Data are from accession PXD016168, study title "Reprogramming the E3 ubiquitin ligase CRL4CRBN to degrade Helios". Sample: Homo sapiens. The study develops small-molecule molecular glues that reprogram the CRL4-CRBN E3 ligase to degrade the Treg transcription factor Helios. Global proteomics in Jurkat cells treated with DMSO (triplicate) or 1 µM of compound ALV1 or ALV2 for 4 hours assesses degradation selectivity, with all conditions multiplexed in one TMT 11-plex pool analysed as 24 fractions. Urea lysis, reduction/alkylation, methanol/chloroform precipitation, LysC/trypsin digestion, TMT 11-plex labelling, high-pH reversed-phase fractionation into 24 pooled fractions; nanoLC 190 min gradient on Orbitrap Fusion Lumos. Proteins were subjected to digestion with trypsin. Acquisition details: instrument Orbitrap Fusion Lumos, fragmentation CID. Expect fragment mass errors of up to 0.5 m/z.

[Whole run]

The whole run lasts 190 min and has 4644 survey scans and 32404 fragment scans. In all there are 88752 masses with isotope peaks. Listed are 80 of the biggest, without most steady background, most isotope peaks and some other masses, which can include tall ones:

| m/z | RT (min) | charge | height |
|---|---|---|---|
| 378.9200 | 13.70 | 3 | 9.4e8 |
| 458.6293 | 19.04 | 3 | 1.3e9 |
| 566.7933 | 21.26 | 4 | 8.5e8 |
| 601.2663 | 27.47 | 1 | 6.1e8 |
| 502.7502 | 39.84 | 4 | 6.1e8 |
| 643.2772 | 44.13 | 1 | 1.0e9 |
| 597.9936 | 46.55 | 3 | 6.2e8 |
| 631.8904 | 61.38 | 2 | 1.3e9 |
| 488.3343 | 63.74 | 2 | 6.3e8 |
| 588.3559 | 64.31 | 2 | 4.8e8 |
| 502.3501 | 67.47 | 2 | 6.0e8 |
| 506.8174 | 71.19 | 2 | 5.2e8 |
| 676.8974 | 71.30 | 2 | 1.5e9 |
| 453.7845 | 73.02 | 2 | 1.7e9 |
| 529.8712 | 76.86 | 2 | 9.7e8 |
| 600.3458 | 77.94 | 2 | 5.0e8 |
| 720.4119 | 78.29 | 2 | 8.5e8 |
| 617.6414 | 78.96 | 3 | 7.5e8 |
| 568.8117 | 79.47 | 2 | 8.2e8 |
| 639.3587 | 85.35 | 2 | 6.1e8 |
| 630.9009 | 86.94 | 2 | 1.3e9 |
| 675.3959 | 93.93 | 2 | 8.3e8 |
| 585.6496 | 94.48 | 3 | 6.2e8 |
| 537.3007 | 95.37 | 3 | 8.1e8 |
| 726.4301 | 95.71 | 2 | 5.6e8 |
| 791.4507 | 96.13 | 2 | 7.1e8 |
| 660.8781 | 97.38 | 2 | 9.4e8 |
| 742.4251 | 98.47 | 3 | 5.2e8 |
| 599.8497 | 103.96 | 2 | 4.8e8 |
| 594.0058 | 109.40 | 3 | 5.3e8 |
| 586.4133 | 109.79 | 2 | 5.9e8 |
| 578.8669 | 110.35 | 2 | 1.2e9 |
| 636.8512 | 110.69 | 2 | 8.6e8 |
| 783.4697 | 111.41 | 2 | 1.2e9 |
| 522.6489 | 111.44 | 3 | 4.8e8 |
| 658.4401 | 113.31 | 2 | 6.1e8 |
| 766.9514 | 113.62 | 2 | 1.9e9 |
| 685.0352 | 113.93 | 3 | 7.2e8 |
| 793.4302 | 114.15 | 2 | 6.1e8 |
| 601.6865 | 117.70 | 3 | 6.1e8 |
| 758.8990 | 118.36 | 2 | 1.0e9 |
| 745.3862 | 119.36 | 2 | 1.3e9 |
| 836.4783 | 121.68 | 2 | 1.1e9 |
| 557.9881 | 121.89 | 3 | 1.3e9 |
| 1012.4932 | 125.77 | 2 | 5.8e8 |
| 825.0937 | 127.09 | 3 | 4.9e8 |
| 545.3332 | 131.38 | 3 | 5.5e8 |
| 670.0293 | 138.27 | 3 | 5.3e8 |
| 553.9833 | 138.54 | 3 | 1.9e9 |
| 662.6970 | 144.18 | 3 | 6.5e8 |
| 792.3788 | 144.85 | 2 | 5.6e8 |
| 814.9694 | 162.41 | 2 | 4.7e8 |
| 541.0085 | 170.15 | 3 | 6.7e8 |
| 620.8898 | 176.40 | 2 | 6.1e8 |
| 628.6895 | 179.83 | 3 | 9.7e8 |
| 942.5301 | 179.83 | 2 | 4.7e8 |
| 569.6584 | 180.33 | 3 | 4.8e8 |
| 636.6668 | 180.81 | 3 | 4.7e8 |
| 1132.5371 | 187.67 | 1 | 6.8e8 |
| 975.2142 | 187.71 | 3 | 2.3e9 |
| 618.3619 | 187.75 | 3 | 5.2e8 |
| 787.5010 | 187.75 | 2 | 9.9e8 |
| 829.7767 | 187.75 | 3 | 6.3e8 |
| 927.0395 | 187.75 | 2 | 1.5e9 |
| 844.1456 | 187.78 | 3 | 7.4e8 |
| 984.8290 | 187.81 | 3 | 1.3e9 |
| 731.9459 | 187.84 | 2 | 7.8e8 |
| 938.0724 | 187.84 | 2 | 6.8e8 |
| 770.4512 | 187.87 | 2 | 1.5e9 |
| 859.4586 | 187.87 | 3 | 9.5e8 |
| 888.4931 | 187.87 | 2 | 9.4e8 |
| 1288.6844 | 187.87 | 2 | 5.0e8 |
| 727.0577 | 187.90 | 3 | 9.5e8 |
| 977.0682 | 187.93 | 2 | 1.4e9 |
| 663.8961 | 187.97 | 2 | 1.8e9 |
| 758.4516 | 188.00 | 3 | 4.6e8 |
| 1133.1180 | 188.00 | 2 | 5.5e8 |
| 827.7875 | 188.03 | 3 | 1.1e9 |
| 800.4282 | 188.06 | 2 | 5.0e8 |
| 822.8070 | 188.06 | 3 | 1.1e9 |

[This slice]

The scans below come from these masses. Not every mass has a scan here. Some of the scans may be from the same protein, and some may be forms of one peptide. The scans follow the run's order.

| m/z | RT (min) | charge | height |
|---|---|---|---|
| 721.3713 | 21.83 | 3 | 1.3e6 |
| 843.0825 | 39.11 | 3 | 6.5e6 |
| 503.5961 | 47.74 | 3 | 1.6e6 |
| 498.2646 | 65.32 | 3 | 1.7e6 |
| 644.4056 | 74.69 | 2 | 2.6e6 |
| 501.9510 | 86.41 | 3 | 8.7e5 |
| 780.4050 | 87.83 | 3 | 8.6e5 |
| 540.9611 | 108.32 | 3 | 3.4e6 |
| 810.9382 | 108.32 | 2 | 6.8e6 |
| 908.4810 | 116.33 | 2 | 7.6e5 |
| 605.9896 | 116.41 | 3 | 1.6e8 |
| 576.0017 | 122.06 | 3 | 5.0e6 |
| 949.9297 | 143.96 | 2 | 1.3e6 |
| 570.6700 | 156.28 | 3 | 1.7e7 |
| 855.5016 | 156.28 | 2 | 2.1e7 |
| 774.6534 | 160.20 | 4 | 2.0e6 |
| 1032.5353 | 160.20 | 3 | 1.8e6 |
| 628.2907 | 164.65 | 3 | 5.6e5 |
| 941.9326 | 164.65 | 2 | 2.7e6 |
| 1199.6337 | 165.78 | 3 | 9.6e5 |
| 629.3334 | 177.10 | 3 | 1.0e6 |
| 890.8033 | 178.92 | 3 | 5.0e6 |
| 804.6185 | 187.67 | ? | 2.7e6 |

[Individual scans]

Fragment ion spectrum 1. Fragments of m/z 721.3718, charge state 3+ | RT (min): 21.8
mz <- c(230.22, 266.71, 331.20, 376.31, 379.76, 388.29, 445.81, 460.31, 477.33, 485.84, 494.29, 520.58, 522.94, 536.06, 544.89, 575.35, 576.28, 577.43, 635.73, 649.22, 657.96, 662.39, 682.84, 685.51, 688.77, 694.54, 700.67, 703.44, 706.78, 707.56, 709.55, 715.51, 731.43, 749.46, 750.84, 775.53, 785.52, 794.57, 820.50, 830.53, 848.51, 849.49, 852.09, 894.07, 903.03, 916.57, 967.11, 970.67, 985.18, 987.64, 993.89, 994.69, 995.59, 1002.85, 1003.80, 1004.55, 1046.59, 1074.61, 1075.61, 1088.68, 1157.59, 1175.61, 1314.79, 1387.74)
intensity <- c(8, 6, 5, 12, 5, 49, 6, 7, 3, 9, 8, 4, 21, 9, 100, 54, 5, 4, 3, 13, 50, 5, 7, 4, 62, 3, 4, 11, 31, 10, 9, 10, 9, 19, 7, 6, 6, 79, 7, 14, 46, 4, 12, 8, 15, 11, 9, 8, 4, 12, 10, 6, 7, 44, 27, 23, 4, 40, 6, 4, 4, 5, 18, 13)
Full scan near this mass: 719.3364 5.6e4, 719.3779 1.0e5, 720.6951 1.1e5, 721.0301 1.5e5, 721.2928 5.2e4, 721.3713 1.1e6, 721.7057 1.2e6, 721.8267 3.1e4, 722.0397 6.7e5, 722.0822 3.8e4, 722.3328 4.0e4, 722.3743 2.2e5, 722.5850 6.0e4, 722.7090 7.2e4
First choice: [TMT6plex]-TEDSSVPETPDNERK[TMT6plex] (0.99)
From: SWI/SNF-related matrix-associated actin-dependent regulator of chromatin subfamily A containing DEAD/H box 1 (SMARCAD1, Q9H4L7)
Fragment matches: 544.89 is y7++, 794.57 is y12++, 575.35 is b3, 657.96 is y9++, 388.29 is y4++, 848.51 is b6, 1074.61 is b8, 749.46 is b5, 1314.79 is y9, 830.53 is b6-H2O, 1387.74 is b11, 852.09 is y13++, 987.64 is y6, 376.31 is y1, 916.57 is y14++, 715.51 is parent-H2O+++, 731.43 is b5-H2O, 536.06 is y7-H2O++, 970.67 is y6-NH3, 894.07 is b14++, 494.29 is y6++, 460.31 is b2, 820.50 is a6, 266.71 is y2++, 785.52 is y12-H2O++, 445.81 is y5++, 775.53 is y4, 1075.61 is b8 isotope, 1175.61 is b9, 576.28 is b3 isotope, 662.39 is b4, 1088.68 is y7, 685.51 is b11-H2O++, 849.49 is b6 isotope, 1157.59 is b9-H2O, 694.54 is b11++

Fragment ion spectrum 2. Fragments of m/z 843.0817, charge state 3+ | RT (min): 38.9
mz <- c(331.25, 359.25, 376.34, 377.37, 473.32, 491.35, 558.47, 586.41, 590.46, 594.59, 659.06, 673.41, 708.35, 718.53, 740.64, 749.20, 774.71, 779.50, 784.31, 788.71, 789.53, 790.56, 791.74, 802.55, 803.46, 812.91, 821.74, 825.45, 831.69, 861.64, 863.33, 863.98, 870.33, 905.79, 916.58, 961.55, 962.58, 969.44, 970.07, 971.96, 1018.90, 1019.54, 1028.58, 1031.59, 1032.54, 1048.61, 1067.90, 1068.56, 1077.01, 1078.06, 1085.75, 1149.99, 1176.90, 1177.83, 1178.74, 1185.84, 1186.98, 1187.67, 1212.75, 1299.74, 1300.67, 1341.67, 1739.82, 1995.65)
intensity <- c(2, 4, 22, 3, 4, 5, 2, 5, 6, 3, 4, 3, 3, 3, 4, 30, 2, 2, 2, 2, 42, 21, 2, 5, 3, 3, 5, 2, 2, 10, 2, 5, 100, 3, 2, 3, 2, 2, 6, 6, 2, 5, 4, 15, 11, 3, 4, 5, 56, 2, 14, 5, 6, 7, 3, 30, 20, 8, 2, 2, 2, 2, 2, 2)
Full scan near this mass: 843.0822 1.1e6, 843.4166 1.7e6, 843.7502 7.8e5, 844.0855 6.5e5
First choice: [TMT6plex]-ENISENDREYSGDAQVDK[TMT6plex] (0.99)
From: PHD finger protein 20 (PHF20, Q9BVI0)
Fragment matches: 870.33 is b13++, 789.53 is y5, 749.20 is y11++, 376.34 is y1, 790.56 is y5 isotope, 1031.59 is b7, 1032.54 is b7 isotope, 1187.67 is b8, 590.46 is y3, 491.35 is y2, 586.41 is b3, 802.55 is b5, 359.25 is b1, 659.06 is b9++, 594.59 is b8++, 1048.61 is y8, 377.37 is y1 isotope, 718.53 is y4, 673.41 is b4, 961.55 is y7, 558.47 is a3, 1299.74 is b9-NH3, 962.58 is y7 isotope, 916.58 is b6, 331.25 is a1, 1300.67 is b9-NH3 isotope

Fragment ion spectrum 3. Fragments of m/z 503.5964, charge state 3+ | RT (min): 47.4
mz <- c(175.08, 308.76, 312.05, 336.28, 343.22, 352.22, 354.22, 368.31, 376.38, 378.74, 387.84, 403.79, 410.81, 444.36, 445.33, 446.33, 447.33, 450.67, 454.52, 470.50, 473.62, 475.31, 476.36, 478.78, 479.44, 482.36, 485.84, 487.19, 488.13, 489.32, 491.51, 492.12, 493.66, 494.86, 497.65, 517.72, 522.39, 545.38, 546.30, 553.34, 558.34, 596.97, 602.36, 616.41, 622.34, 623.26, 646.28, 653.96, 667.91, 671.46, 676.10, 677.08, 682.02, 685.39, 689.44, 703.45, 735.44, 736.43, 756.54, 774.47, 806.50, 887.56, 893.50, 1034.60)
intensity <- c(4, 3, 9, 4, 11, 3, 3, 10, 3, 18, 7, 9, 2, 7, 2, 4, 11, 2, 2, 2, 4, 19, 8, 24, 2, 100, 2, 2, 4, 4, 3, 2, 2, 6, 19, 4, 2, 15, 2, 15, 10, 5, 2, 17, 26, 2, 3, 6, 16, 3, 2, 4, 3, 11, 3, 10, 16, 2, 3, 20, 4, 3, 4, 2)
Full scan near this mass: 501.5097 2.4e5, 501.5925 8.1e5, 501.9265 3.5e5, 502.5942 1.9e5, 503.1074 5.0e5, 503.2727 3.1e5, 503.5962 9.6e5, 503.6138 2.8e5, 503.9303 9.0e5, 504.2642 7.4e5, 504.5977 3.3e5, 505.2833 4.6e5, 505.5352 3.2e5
First choice: [TMT6plex]-DTVASALM[Oxidation]YHR (0.99)
From: Kelch-like protein 22 (KLHL22, Q53GT1)
Fragment matches: 482.36 is y8++, 622.34 is y4, 774.47 is b6, 497.65 is parent-H2O+++, 475.31 is y3, 378.74 is b6-H2O++, 616.41 is b4, 735.44 is y5, 667.91 is b10++, 545.38 is b3, 343.22 is b5-H2O++, 685.39 is b5-H2O, 447.33 is y7++, 368.31 is y5++, 703.45 is b5, 312.05 is y2 or y4++, 403.79 is y6++, 476.36 is y3 isotope, 444.36 is b7++, 387.84 is b6++, 175.08 is y1, 446.33 is b2, 806.50 is y6, 893.50 is y7, 887.56 is b7, 352.22 is b5++, 623.26 is y4 isotope, 546.30 is b3 isotope, 736.43 is y5 isotope, 1034.60 is b8

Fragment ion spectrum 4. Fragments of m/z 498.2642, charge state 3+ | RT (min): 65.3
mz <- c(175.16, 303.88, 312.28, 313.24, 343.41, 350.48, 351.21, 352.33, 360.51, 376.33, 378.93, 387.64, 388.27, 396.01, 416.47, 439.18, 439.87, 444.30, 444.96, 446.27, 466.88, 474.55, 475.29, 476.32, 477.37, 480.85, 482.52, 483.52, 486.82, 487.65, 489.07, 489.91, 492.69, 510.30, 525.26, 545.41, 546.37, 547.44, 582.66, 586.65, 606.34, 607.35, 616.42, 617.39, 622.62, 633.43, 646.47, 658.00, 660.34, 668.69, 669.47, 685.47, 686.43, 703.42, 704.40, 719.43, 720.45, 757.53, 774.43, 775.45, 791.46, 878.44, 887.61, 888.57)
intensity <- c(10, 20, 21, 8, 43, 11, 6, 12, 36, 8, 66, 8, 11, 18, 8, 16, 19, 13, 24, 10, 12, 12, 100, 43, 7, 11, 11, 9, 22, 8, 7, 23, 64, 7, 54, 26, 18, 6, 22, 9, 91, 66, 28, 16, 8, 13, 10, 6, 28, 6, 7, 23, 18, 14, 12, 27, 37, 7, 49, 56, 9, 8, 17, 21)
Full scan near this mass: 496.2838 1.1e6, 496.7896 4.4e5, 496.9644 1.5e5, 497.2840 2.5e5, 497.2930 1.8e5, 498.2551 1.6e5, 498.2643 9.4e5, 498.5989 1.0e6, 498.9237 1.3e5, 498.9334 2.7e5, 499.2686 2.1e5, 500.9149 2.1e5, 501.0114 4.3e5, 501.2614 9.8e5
Compared with scan 3, this peptide measures about 16.00 Da lighter. Shared peaks include scan 3's b4, b5, b5++, b6, b7, b7++, y1 and y3. Shifted by that mass, divided by the ion's charge: that scan's y4 to 606.34, y5 to 719.43, y5++ to 360.51, y6++ to 396.01, y7++ to 439.18.
First choice: [TMT6plex]-DTVASALMYHR (0.99)
From: Kelch-like protein 22 (KLHL22, Q53GT1)
Fragment matches: 475.29 is y3, 606.34 is y4, 378.93 is b6-H2O++, 492.69 is parent-H2O+++, 774.43 is b6, 476.32 is y3 isotope, 343.41 is b5-H2O++, 360.51 is y5++, 616.42 is b4, 719.43 is y5, 545.41 is b3, 685.47 is b5-H2O, 312.28 is y2, 303.88 is y4++, 396.01 is y6++, 887.61 is b7, 439.18 is y7++, 703.42 is b5, 444.30 is b7++, 352.33 is b5++, 446.27 is b2, 175.16 is y1, 351.21 is y5-H2O++

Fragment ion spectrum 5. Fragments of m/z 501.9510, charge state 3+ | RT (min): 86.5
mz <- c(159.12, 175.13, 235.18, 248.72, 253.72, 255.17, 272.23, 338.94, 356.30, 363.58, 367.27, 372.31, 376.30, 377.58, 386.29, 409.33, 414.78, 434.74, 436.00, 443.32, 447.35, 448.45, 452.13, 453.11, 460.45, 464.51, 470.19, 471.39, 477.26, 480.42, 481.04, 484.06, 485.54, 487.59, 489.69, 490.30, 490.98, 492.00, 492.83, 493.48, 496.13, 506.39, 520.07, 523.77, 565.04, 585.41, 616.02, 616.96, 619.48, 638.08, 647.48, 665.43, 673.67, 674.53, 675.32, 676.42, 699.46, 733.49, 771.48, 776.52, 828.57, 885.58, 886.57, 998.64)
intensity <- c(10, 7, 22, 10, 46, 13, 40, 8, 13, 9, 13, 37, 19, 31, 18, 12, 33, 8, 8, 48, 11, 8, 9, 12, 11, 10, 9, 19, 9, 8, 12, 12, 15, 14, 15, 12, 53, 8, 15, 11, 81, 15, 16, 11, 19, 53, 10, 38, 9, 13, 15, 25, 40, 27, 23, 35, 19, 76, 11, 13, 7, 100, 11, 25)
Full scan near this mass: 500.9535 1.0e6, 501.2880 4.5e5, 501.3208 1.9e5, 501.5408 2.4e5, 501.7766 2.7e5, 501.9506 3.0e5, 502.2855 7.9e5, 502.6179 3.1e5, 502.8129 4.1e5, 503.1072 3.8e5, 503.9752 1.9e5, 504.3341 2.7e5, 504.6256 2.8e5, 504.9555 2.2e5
First choice: [TMT6plex]-LQNWGGLPHPR (0.99)
From: Probable RNA/DNA demethylase ALKBH6 (ALKBH6, Q3KRA9)
Fragment matches: 885.58 is b6, 496.13 is parent-H2O+++, 733.49 is y7, 585.41 is b3, 490.98 is b7-H2O++, 443.32 is b6++ or a2, 253.72 is y4++, 272.23 is y2, 616.96 is b9++, 676.42 is y6, 414.78 is b5++, 665.43 is b10++, 998.64 is b7, 471.39 is b2, 506.39 is y4, 255.17 is y2-NH3, 367.27 is y7++, 409.33 is y3, 771.48 is b4, 460.45 is y8++, 886.57 is b6 isotope, 159.12 is Imm-W, 619.48 is y5, 338.94 is y6++, 828.57 is b5, 175.13 is y1

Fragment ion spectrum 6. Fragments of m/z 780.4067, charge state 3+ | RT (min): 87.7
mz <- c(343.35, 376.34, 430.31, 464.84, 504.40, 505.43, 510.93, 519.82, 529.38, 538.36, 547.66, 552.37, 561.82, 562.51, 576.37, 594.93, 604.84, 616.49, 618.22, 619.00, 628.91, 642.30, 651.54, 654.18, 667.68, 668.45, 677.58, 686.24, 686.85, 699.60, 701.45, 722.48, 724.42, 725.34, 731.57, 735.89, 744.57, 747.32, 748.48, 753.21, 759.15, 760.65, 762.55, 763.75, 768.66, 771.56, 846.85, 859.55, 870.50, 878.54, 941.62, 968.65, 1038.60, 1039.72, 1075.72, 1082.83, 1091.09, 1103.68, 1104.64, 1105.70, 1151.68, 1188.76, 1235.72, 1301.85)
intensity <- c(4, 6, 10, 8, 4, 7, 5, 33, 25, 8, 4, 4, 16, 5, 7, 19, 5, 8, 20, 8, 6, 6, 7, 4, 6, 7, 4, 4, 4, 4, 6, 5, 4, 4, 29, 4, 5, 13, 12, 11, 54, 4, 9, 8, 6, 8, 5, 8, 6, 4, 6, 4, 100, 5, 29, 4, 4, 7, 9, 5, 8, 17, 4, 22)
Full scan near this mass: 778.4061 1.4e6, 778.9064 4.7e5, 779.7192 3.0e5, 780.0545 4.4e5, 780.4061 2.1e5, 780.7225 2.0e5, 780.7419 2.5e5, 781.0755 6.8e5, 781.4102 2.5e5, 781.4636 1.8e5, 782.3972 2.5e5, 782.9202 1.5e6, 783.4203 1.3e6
First choice: [TMT6plex]-SSLVNESEIIPASN[Deamidated]GHEVAR (0.95)
From: Lymphoid enhancer-binding factor 1 (LEF1, Q9UJU2)
Fragment matches: 1038.60 is y10, 519.82 is y10++, 1075.72 is b8, 1301.85 is b10, 594.93 is b9++, 1188.76 is b9, 430.31 is b6++, 616.49 is b4, 538.36 is b8++, 1151.68 is y11, 859.55 is b6, 668.45 is y6, 576.37 is y11++, 376.34 is a2, 941.62 is y9, 870.50 is y8, 1039.72 is y10 isotope, 968.65 is y18++

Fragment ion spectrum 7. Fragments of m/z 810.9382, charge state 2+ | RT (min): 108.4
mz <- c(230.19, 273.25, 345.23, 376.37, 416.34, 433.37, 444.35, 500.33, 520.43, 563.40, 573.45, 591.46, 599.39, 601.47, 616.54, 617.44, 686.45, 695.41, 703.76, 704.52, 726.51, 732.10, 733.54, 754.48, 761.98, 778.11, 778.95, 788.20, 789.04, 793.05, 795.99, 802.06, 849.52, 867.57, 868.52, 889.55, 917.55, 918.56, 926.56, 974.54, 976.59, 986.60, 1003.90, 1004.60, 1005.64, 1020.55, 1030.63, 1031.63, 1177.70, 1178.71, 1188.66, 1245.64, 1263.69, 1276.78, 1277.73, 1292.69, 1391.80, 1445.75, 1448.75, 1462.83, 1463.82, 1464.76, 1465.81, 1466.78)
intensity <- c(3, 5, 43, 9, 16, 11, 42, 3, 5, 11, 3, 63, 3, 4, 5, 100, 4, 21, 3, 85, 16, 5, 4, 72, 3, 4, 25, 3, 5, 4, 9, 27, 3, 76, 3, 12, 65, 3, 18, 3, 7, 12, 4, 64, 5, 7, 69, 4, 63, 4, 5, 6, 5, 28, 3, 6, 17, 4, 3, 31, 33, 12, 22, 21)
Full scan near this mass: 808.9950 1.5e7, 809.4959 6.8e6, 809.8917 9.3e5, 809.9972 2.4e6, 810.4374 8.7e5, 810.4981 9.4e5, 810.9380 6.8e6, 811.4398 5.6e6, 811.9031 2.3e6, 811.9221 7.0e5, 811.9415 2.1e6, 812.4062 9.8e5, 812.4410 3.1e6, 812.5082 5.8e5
First choice: [TMT6plex]-DVFYYSPSGK[TMT6plex] (0.99)
From: Methyl-CpG-binding domain protein 3 (MBD3, O95983)
Fragment matches: 617.44 is y4, 704.52 is y5, 867.57 is y6, 754.48 is b4, 1030.63 is y7, 917.55 is b5, 1004.60 is b6, 1177.70 is y8, 591.46 is b3, 345.23 is b1, 444.35 is b2, 1276.78 is y9, 802.06 is parent-H2O++, 726.51 is a4, 416.34 is a2 or y2-NH3, 986.60 is b6-H2O, 889.55 is a5, 433.37 is y2, 563.40 is a3, 376.37 is y1, 976.59 is a6, 1245.64 is b9, 1188.66 is b8, 520.43 is y3, 1005.64 is b6 isotope, 686.45 is y5-H2O, 1031.63 is y7 isotope, 1178.71 is y8 isotope, 573.45 is b3-H2O, 849.52 is y6-H2O, 1277.73 is y9 isotope, 868.52 is y6 isotope, 599.39 is y4-H2O, 918.56 is b5 isotope

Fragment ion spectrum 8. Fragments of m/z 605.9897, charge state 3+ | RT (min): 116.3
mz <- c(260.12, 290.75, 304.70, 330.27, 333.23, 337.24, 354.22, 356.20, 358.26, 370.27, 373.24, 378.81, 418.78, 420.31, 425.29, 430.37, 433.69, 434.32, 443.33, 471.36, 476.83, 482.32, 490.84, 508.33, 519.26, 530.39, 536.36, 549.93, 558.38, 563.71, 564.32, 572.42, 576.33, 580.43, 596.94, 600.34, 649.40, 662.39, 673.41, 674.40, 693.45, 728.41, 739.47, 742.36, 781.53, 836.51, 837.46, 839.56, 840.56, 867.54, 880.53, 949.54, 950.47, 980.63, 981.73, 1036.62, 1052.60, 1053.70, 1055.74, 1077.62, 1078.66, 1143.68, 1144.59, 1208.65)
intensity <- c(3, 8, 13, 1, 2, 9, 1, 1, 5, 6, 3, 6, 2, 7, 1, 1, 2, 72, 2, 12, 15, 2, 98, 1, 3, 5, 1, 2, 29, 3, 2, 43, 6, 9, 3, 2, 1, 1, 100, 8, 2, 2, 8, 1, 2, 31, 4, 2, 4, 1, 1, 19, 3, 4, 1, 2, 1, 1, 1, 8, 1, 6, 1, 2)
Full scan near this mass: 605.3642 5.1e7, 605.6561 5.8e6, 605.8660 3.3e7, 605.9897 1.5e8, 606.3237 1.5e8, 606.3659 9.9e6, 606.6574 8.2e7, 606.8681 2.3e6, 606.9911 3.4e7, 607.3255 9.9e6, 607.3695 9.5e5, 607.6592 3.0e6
First choice: [TMT6plex]-QLHMQLYPGWSAR (0.99)
From: Lymphoid enhancer-binding factor 1 (LEF1, Q9UJU2) (or a close relative)
Fragment matches: 673.41 is y6 or y11++, 490.84 is b6++, 434.32 is b5++, 572.42 is b7++, 836.51 is y7, 558.38 is y5-H2O, 949.54 is y8, 304.70 is b3++, 471.36 is b2, 580.43 is a3, 337.24 is y6++, 739.47 is b4, 1077.62 is y9, 370.27 is b4++, 576.33 is y5, 1143.68 is b7, 358.26 is b1, 530.39 is y9-H2O++, 837.46 is y7 isotope, 980.63 is b6, 260.12 is y4++, 519.26 is y4, 950.47 is y8 isotope, 418.78 is y7++, 1208.65 is y10, 1078.66 is y9 isotope, 1144.59 is b7 isotope, 981.73 is b6 isotope

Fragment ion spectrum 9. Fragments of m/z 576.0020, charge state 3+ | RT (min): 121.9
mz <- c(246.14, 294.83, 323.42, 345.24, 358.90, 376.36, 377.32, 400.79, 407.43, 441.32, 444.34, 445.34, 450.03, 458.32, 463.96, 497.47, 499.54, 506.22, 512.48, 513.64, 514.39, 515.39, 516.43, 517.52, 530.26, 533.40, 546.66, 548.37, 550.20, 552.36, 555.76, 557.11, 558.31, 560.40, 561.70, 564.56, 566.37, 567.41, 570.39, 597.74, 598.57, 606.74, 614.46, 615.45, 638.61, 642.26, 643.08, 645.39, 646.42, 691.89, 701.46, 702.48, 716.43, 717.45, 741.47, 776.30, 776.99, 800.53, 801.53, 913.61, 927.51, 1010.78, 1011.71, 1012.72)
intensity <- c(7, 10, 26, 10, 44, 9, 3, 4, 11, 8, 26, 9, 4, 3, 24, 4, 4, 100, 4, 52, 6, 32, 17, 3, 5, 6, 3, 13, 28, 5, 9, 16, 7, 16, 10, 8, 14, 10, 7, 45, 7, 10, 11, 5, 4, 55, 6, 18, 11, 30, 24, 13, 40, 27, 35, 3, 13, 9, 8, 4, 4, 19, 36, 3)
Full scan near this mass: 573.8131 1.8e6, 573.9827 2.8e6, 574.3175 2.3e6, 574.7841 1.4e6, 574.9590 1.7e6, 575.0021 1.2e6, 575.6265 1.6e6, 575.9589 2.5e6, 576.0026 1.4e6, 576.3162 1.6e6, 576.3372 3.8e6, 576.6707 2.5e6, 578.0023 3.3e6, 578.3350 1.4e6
First choice: [TMT6plex]-GPGM[Oxidation]GAPLVSVAVVAR (0.99)
From: tRNA N6-adenosine threonylcarbamoyltransferase (OSGEP, Q9NPF4)
Fragment matches: 506.22 is y10++, 642.26 is b12++, 513.64 is b9++, 358.90 is b6++, 716.43 is b6, 515.39 is y5, 444.34 is y4, 701.46 is y7, 463.96 is b8++, 1010.78 is y10, 645.39 is b5, 557.11 is b10++, 560.40 is a4, 702.48 is y7 isotope, 407.43 is b7++, 614.46 is y6, 294.83 is b4++, 345.24 is y3, 606.74 is b11++, 445.34 is y4 isotope, 800.53 is y8, 441.32 is b3, 246.14 is y2, 615.45 is y6 isotope, 913.61 is y9, 400.79 is y8++

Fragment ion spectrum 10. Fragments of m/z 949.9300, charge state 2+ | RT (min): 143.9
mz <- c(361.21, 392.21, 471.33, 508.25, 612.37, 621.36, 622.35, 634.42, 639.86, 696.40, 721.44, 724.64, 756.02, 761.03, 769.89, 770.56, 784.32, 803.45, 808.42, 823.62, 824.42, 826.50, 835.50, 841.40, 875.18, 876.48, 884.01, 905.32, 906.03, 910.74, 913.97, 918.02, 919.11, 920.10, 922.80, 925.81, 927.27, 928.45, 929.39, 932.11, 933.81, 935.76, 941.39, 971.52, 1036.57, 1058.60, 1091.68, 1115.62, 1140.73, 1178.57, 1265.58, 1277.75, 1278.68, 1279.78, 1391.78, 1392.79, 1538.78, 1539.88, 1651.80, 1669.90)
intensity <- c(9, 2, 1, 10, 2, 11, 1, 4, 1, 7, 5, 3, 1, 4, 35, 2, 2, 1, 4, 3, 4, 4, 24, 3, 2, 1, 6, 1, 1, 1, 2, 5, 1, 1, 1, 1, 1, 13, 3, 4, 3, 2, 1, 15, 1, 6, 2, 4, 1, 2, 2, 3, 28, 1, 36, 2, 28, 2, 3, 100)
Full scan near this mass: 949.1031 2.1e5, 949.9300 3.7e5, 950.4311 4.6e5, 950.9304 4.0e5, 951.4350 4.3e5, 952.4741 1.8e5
First choice: [TMT6plex]-GPSYSSYSGYIM[Oxidation]MPN (0.99)
From: Lymphoid enhancer-binding factor 1 (LEF1, Q9UJU2)
Fragment matches: 1669.90 is b13, 1391.78 is b11, 1538.78 is b12, 1278.68 is b10, 971.52 is b7, 928.45 is y8, 621.36 is y5, 508.25 is y4, 361.21 is y3, 1058.60 is b8, 721.44 is b5, 824.42 is y7-NH3, 634.42 is b4, 1115.62 is b9, 808.42 is b6, 841.40 is y7, 1651.80 is b13-H2O, 929.39 is y8 isotope, 1265.58 is y11, 1178.57 is y10, 1091.68 is y9, 1392.79 is b11 isotope, 1539.88 is b12 isotope, 471.33 is b3, 1279.78 is b10 isotope, 622.35 is y5 isotope

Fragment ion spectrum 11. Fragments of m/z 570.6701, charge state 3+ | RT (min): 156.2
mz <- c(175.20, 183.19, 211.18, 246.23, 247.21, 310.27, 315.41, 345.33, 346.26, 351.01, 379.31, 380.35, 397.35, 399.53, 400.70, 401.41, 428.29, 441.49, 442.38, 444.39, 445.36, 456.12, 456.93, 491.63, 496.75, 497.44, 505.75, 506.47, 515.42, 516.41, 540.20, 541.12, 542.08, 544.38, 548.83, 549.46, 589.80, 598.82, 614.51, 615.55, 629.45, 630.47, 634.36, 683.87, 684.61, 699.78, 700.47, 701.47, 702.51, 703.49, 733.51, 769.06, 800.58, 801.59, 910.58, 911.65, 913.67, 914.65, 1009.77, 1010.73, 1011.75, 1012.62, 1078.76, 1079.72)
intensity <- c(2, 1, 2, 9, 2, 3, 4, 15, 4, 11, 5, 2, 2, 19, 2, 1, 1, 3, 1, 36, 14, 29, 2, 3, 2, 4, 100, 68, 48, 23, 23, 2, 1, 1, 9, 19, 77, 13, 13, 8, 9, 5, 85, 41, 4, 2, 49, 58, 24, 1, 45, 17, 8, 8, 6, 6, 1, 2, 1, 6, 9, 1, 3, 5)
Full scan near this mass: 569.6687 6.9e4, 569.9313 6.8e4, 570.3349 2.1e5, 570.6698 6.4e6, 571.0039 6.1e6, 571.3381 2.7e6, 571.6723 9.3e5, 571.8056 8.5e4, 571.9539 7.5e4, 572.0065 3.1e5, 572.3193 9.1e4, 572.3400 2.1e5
Against scan 9, the neutral mass is about 16.00 Da lighter. The peaks in common include scan 9's y3, y4, y5, y6, y7, y8, y9 and y10. Shifted by that mass, divided by the ion's charge: that scan's b5 to 629.45, b6 to 700.47, b7++ to 399.53, b8++ to 456.12, b10++ to 548.83.
First choice: [TMT6plex]-GPGMGAPLVSVAVVAR (0.99)
From: tRNA N6-adenosine threonylcarbamoyltransferase (OSGEP, Q9NPF4)
Fragment matches: 505.75 is b9++ or y10++, 634.36 is b12++, 701.47 is y7, 700.47 is b6, 515.42 is y5, 683.87 is b13++, 444.39 is y4, 456.12 is b8++, 702.51 is y7 isotope, 399.53 is b7++, 345.33 is y3, 445.36 is y4 isotope, 598.82 is b11++, 614.51 is y6, 246.23 is y2, 548.83 is b10++, 629.45 is b5, 800.58 is y8, 1010.73 is y10, 910.58 is b8, 441.49 is b3, 1078.76 is b10-H2O, 913.67 is y9

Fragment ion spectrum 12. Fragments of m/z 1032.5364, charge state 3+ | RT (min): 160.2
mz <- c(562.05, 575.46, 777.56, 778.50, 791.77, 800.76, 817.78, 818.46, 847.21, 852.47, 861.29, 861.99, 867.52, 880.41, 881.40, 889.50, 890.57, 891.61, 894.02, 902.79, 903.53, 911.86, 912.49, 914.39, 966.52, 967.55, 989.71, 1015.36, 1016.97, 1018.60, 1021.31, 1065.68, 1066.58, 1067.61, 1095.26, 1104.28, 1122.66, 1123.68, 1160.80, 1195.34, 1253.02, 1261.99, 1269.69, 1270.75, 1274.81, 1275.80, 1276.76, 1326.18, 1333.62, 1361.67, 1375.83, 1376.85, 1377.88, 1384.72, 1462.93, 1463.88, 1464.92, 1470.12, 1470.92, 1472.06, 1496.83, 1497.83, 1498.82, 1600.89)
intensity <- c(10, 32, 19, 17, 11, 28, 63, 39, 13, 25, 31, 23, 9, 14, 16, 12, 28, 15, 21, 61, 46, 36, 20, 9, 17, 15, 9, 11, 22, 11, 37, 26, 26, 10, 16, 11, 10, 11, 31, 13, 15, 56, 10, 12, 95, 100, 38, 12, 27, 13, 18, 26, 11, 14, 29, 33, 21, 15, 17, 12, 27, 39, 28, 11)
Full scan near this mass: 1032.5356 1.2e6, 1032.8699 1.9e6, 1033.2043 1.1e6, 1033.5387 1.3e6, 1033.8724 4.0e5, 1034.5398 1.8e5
First choice: [TMT6plex]-SDFQC[Carbamidomethyl]VVGFGGIHSTPSTVLSDQAK[TMT6plex] (0.99)
From: Kelch-like protein 22 (KLHL22, Q53GT1)
Fragment matches: 1274.81 is y10, 817.78 is b13++, 911.86 is b15++, 575.46 is y3, 861.29 is b14++, 1462.93 is y12, 800.76 is y13++, 890.57 is y6, 1496.83 is b12, 1065.68 is b7 or y19++, 777.56 is y5, 1375.83 is y11, 966.52 is b6, 891.61 is y6 isotope, 1269.69 is b9, 1122.66 is b8, 989.71 is y7, 867.52 is b5, 914.39 is y16++

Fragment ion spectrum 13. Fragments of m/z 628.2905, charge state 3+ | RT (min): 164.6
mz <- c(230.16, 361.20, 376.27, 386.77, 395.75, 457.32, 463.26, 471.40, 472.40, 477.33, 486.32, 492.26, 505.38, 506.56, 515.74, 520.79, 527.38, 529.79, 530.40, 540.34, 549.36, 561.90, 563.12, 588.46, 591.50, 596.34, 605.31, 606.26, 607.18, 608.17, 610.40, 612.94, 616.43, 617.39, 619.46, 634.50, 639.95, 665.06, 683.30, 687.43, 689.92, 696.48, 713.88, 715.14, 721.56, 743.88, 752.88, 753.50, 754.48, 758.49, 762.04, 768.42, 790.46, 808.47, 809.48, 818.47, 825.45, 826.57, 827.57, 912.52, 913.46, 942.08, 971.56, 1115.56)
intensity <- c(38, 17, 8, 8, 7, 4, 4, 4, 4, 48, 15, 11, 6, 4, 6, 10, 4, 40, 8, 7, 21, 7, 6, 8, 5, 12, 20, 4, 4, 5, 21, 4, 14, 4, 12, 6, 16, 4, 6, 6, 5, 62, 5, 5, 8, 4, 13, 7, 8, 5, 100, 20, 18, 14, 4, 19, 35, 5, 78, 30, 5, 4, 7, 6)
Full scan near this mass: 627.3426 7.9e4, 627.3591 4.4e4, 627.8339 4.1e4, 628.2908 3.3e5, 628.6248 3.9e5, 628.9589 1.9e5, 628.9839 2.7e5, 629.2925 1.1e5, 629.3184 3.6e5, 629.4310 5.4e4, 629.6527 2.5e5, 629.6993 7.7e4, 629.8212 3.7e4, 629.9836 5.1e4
Compared with scan 10, this peptide measures about 16.00 Da lighter. Shared peaks include that scan's b3, b4, b5, b6, b7, b9 and y3. Moved by the same mass: that scan's y4 to 492.26, y5 to 605.31, y7 to 825.45, y8 to 912.52.
First choice: [TMT6plex]-GPSYSSYSGYIMMPN (0.99)
From: Lymphoid enhancer-binding factor 1 (LEF1, Q9UJU2)
Fragment matches: 762.04 is b12++, 827.57 is b13++, 696.48 is b11++, 477.33 is b7-H2O++, 529.79 is b8++, 230.16 is y2, 825.45 is y7, 912.52 is y8, 549.36 is b9-H2O++, 768.42 is y6, 605.31 is y5, 818.47 is b13-H2O++, 790.46 is b6-H2O, 361.20 is y3, 639.95 is b10++, 486.32 is b7++, 616.43 is b4-H2O, 808.47 is b6, 752.88 is b12-H2O++, 492.26 is y4, 520.79 is b8-H2O++, 721.56 is b5, 971.56 is b7, 634.50 is b4, 1115.56 is b9, 687.43 is b11-H2O++, 826.57 is y7 isotope, 913.46 is y8 isotope, 606.26 is y5 isotope, 809.48 is b6 isotope, 617.39 is b4-H2O isotope, 471.40 is b3

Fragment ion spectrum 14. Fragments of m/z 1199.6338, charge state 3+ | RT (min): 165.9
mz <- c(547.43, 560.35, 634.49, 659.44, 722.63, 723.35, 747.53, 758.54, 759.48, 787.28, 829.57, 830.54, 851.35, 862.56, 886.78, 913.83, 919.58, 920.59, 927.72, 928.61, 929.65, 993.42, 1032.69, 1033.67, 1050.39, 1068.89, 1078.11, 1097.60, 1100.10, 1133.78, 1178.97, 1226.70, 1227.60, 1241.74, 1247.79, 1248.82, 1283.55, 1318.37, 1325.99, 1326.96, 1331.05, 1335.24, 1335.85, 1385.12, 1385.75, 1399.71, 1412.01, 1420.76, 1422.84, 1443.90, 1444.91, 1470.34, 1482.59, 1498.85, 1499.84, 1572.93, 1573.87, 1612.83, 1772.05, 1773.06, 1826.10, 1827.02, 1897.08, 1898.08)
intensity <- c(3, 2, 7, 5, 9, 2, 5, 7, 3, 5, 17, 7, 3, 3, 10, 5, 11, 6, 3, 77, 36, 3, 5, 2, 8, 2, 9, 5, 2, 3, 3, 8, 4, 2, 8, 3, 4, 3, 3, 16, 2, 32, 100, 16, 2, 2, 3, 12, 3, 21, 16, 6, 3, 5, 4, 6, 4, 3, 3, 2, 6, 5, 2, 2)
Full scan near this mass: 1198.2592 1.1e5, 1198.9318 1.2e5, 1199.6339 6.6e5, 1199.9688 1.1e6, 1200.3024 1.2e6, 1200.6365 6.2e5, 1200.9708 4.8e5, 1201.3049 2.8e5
First choice: [TMT6plex]-SNEVVAVPTN[Deamidated]GTVNNVAQEPVNTLGDISGNK[TMT6plex] (0.90)
From: Protein PRRC2C (PRRC2C, Q9Y520)
Fragment matches: 928.61 is b7, 929.65 is b7 isotope, 1335.24 is y24++, 1443.90 is y12, 829.57 is b6, 1385.12 is y25++, 1444.91 is y12 isotope, 1326.96 is y24-NH3++, 919.58 is y7, 886.78 is y15++, 722.63 is y12++, 1050.39 is y18++, 1247.79 is y10, 634.49 is y4, 830.54 is b6 isotope, 758.54 is b5, 1826.10 is b16, 1572.93 is y13, 920.59 is y7 isotope, 1498.85 is b13, 659.44 is b4, 1827.02 is b16 isotope, 747.53 is y5, 1032.69 is y8, 913.83 is b16++, 1499.84 is b13 isotope, 1573.87 is y13 isotope, 1772.05 is y15, 1248.82 is y10 isotope, 862.56 is y6, 547.43 is y3, 1612.83 is b14, 759.48 is b5 isotope, 1482.59 is b27++, 1133.78 is y9, 1241.74 is b10, 1773.06 is y15 isotope, 1898.08 is b17 isotope, 1897.08 is b17, 1399.71 is b12, 1033.67 is y8 isotope, 560.35 is b3

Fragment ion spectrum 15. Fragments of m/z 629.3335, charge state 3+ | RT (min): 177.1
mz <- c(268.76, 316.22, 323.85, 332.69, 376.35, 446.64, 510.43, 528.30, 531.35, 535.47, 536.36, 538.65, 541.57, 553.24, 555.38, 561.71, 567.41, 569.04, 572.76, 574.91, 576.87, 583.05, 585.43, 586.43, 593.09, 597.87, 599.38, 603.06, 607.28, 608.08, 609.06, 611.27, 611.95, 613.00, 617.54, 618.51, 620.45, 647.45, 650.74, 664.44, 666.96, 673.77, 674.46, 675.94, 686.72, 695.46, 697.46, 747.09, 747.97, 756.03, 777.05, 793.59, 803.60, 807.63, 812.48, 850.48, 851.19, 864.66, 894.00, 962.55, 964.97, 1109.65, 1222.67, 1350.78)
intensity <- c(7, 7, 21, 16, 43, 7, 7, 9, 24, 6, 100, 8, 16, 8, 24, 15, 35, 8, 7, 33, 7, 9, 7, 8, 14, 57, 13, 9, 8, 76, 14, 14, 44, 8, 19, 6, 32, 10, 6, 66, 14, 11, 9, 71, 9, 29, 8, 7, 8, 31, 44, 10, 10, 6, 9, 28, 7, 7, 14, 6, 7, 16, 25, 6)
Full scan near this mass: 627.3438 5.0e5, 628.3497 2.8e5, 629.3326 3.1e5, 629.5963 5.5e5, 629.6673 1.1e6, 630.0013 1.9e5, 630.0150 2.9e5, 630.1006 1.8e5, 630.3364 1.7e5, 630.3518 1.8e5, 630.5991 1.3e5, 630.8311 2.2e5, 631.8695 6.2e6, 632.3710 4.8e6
First choice: VSFYQLSHFLQC[Carbamidomethyl]K[TMT6plex] (0.99)
From: Sarcoplasmic/endoplasmic reticulum calcium ATPase 2 (ATP2A2, P16615)
Fragment matches: 536.36 is y2, 675.94 is b11++, 664.44 is y3, 777.05 is y10++, 611.95 is b10++, 376.35 is y1, 567.41 is y11+++, 574.91 is y7++, 756.03 is b12++, 695.46 is y9++, 850.48 is y11++, 1222.67 is b10, 531.35 is y6++, 555.38 is b9++, 332.69 is y3++, 1109.65 is b9, 666.96 is b11-H2O++, 894.00 is y12++, 647.45 is y3-NH3, 603.06 is b10-H2O++, 607.28 is b5-H2O, 316.22 is b3-H2O, 747.09 is b12-H2O++, 268.76 is y2++, 1350.78 is b11, 962.55 is b8

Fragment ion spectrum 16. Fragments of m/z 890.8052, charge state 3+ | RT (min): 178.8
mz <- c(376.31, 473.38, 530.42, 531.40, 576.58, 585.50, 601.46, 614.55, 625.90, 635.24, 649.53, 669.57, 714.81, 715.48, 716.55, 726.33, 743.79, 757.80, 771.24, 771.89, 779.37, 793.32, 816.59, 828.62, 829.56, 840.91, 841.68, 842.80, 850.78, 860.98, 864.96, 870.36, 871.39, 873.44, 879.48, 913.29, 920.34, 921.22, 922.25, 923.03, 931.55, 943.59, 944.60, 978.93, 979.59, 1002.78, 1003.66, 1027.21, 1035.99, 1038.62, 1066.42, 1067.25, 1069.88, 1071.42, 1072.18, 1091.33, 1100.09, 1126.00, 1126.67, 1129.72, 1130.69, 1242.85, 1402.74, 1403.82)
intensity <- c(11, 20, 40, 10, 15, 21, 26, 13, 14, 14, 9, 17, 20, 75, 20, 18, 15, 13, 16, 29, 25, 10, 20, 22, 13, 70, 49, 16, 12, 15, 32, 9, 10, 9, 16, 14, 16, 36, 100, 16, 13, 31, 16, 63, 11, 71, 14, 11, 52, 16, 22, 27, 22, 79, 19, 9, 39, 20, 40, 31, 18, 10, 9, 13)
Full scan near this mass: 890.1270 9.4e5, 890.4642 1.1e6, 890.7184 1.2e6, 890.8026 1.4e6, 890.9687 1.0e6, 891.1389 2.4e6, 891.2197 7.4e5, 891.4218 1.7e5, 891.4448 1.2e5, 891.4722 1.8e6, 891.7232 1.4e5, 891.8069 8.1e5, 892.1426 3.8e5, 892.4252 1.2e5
First choice: [TMT6plex]-LLSASDDHTVC[Carbamidomethyl]LWDINAGPK[TMT6plex] (0.99)
From: Histone-binding protein RBBP7 (RBBP7, Q16576)
Fragment matches: 922.25 is b14++, 1071.42 is b17++, 715.48 is y5, 978.93 is b15++, 1035.99 is b16++, 530.42 is y3, 1129.72 is y8, 943.59 is y7, 601.46 is y4, 828.62 is y6, 585.50 is b9++, 716.55 is y5 isotope, 816.59 is b6, 473.38 is y2, 1130.69 is y8 isotope, 944.60 is y7 isotope, 625.90 is b10-H2O++, 635.24 is b10++, 829.56 is y6 isotope, 931.55 is b7, 614.55 is b4, 376.31 is y1, 531.40 is y3 isotope, 1242.85 is y9, 1402.74 is y10

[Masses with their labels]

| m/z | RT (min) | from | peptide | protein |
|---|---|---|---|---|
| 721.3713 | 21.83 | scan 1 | [TMT6plex]-TEDSSVPETPDNERK[TMT6plex] | SMARCAD1 |
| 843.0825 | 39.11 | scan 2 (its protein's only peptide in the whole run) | [TMT6plex]-ENISENDREYSGDAQVDK[TMT6plex] | PHF20 (rests on one peptide) |
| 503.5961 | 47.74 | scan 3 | [TMT6plex]-DTVASALM[Oxidation]YHR | KLHL22 |
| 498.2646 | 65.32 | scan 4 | [TMT6plex]-DTVASALMYHR | KLHL22 |
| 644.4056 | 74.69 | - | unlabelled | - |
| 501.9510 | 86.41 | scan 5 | [TMT6plex]-LQNWGGLPHPR | ALKBH6 |
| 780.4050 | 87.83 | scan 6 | [TMT6plex]-SSLVNESEIIPASN[Deamidated]GHEVAR | LEF1 |
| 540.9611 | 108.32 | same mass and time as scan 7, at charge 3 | [TMT6plex]-DVFYYSPSGK[TMT6plex] | MBD3 |
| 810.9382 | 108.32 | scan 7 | [TMT6plex]-DVFYYSPSGK[TMT6plex] | MBD3 |
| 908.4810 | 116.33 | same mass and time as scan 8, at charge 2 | [TMT6plex]-QLHMQLYPGWSAR | LEF1 (or a close relative) |
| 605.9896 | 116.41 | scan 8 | [TMT6plex]-QLHMQLYPGWSAR | LEF1 (or a close relative) |
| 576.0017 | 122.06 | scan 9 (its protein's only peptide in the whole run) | [TMT6plex]-GPGM[Oxidation]GAPLVSVAVVAR | OSGEP (rests on one peptide) |
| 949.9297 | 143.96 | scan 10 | [TMT6plex]-GPSYSSYSGYIM[Oxidation]MPN | LEF1 |
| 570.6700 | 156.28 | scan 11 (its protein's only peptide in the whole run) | [TMT6plex]-GPGMGAPLVSVAVVAR | OSGEP (rests on one peptide) |
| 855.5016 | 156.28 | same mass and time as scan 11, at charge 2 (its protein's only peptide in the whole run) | [TMT6plex]-GPGMGAPLVSVAVVAR | OSGEP (rests on one peptide) |
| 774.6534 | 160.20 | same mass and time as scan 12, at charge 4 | [TMT6plex]-SDFQC[Carbamidomethyl]VVGFGGIHSTPSTVLSDQAK[TMT6plex] | KLHL22 |
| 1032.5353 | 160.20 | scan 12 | [TMT6plex]-SDFQC[Carbamidomethyl]VVGFGGIHSTPSTVLSDQAK[TMT6plex] | KLHL22 |
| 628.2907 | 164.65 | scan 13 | [TMT6plex]-GPSYSSYSGYIMMPN | LEF1 |
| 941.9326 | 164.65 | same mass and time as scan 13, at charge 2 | [TMT6plex]-GPSYSSYSGYIMMPN | LEF1 |
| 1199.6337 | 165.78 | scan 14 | [TMT6plex]-SNEVVAVPTN[Deamidated]GTVNNVAQEPVNTLGDISGNK[TMT6plex] | PRRC2C |
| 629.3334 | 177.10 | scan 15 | VSFYQLSHFLQC[Carbamidomethyl]K[TMT6plex] | ATP2A2 |
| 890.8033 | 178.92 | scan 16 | [TMT6plex]-LLSASDDHTVC[Carbamidomethyl]LWDINAGPK[TMT6plex] | RBBP7 |
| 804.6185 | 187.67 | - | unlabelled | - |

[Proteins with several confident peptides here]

- Scans 3, 4 and 12: 2 peptides of Kelch-like protein 22 (KLHL22, Q53GT1). These scans cover residues 268-278 and 295-319 of its 634 residues.
- Scans 6, 8, 10 and 13: 3 peptides of Lymphoid enhancer-binding factor 1 (LEF1, Q9UJU2). These scans cover residues 55-74, 105-119 and 357-369 of its 399 residues. 1 of the peptides could also come from a close relative.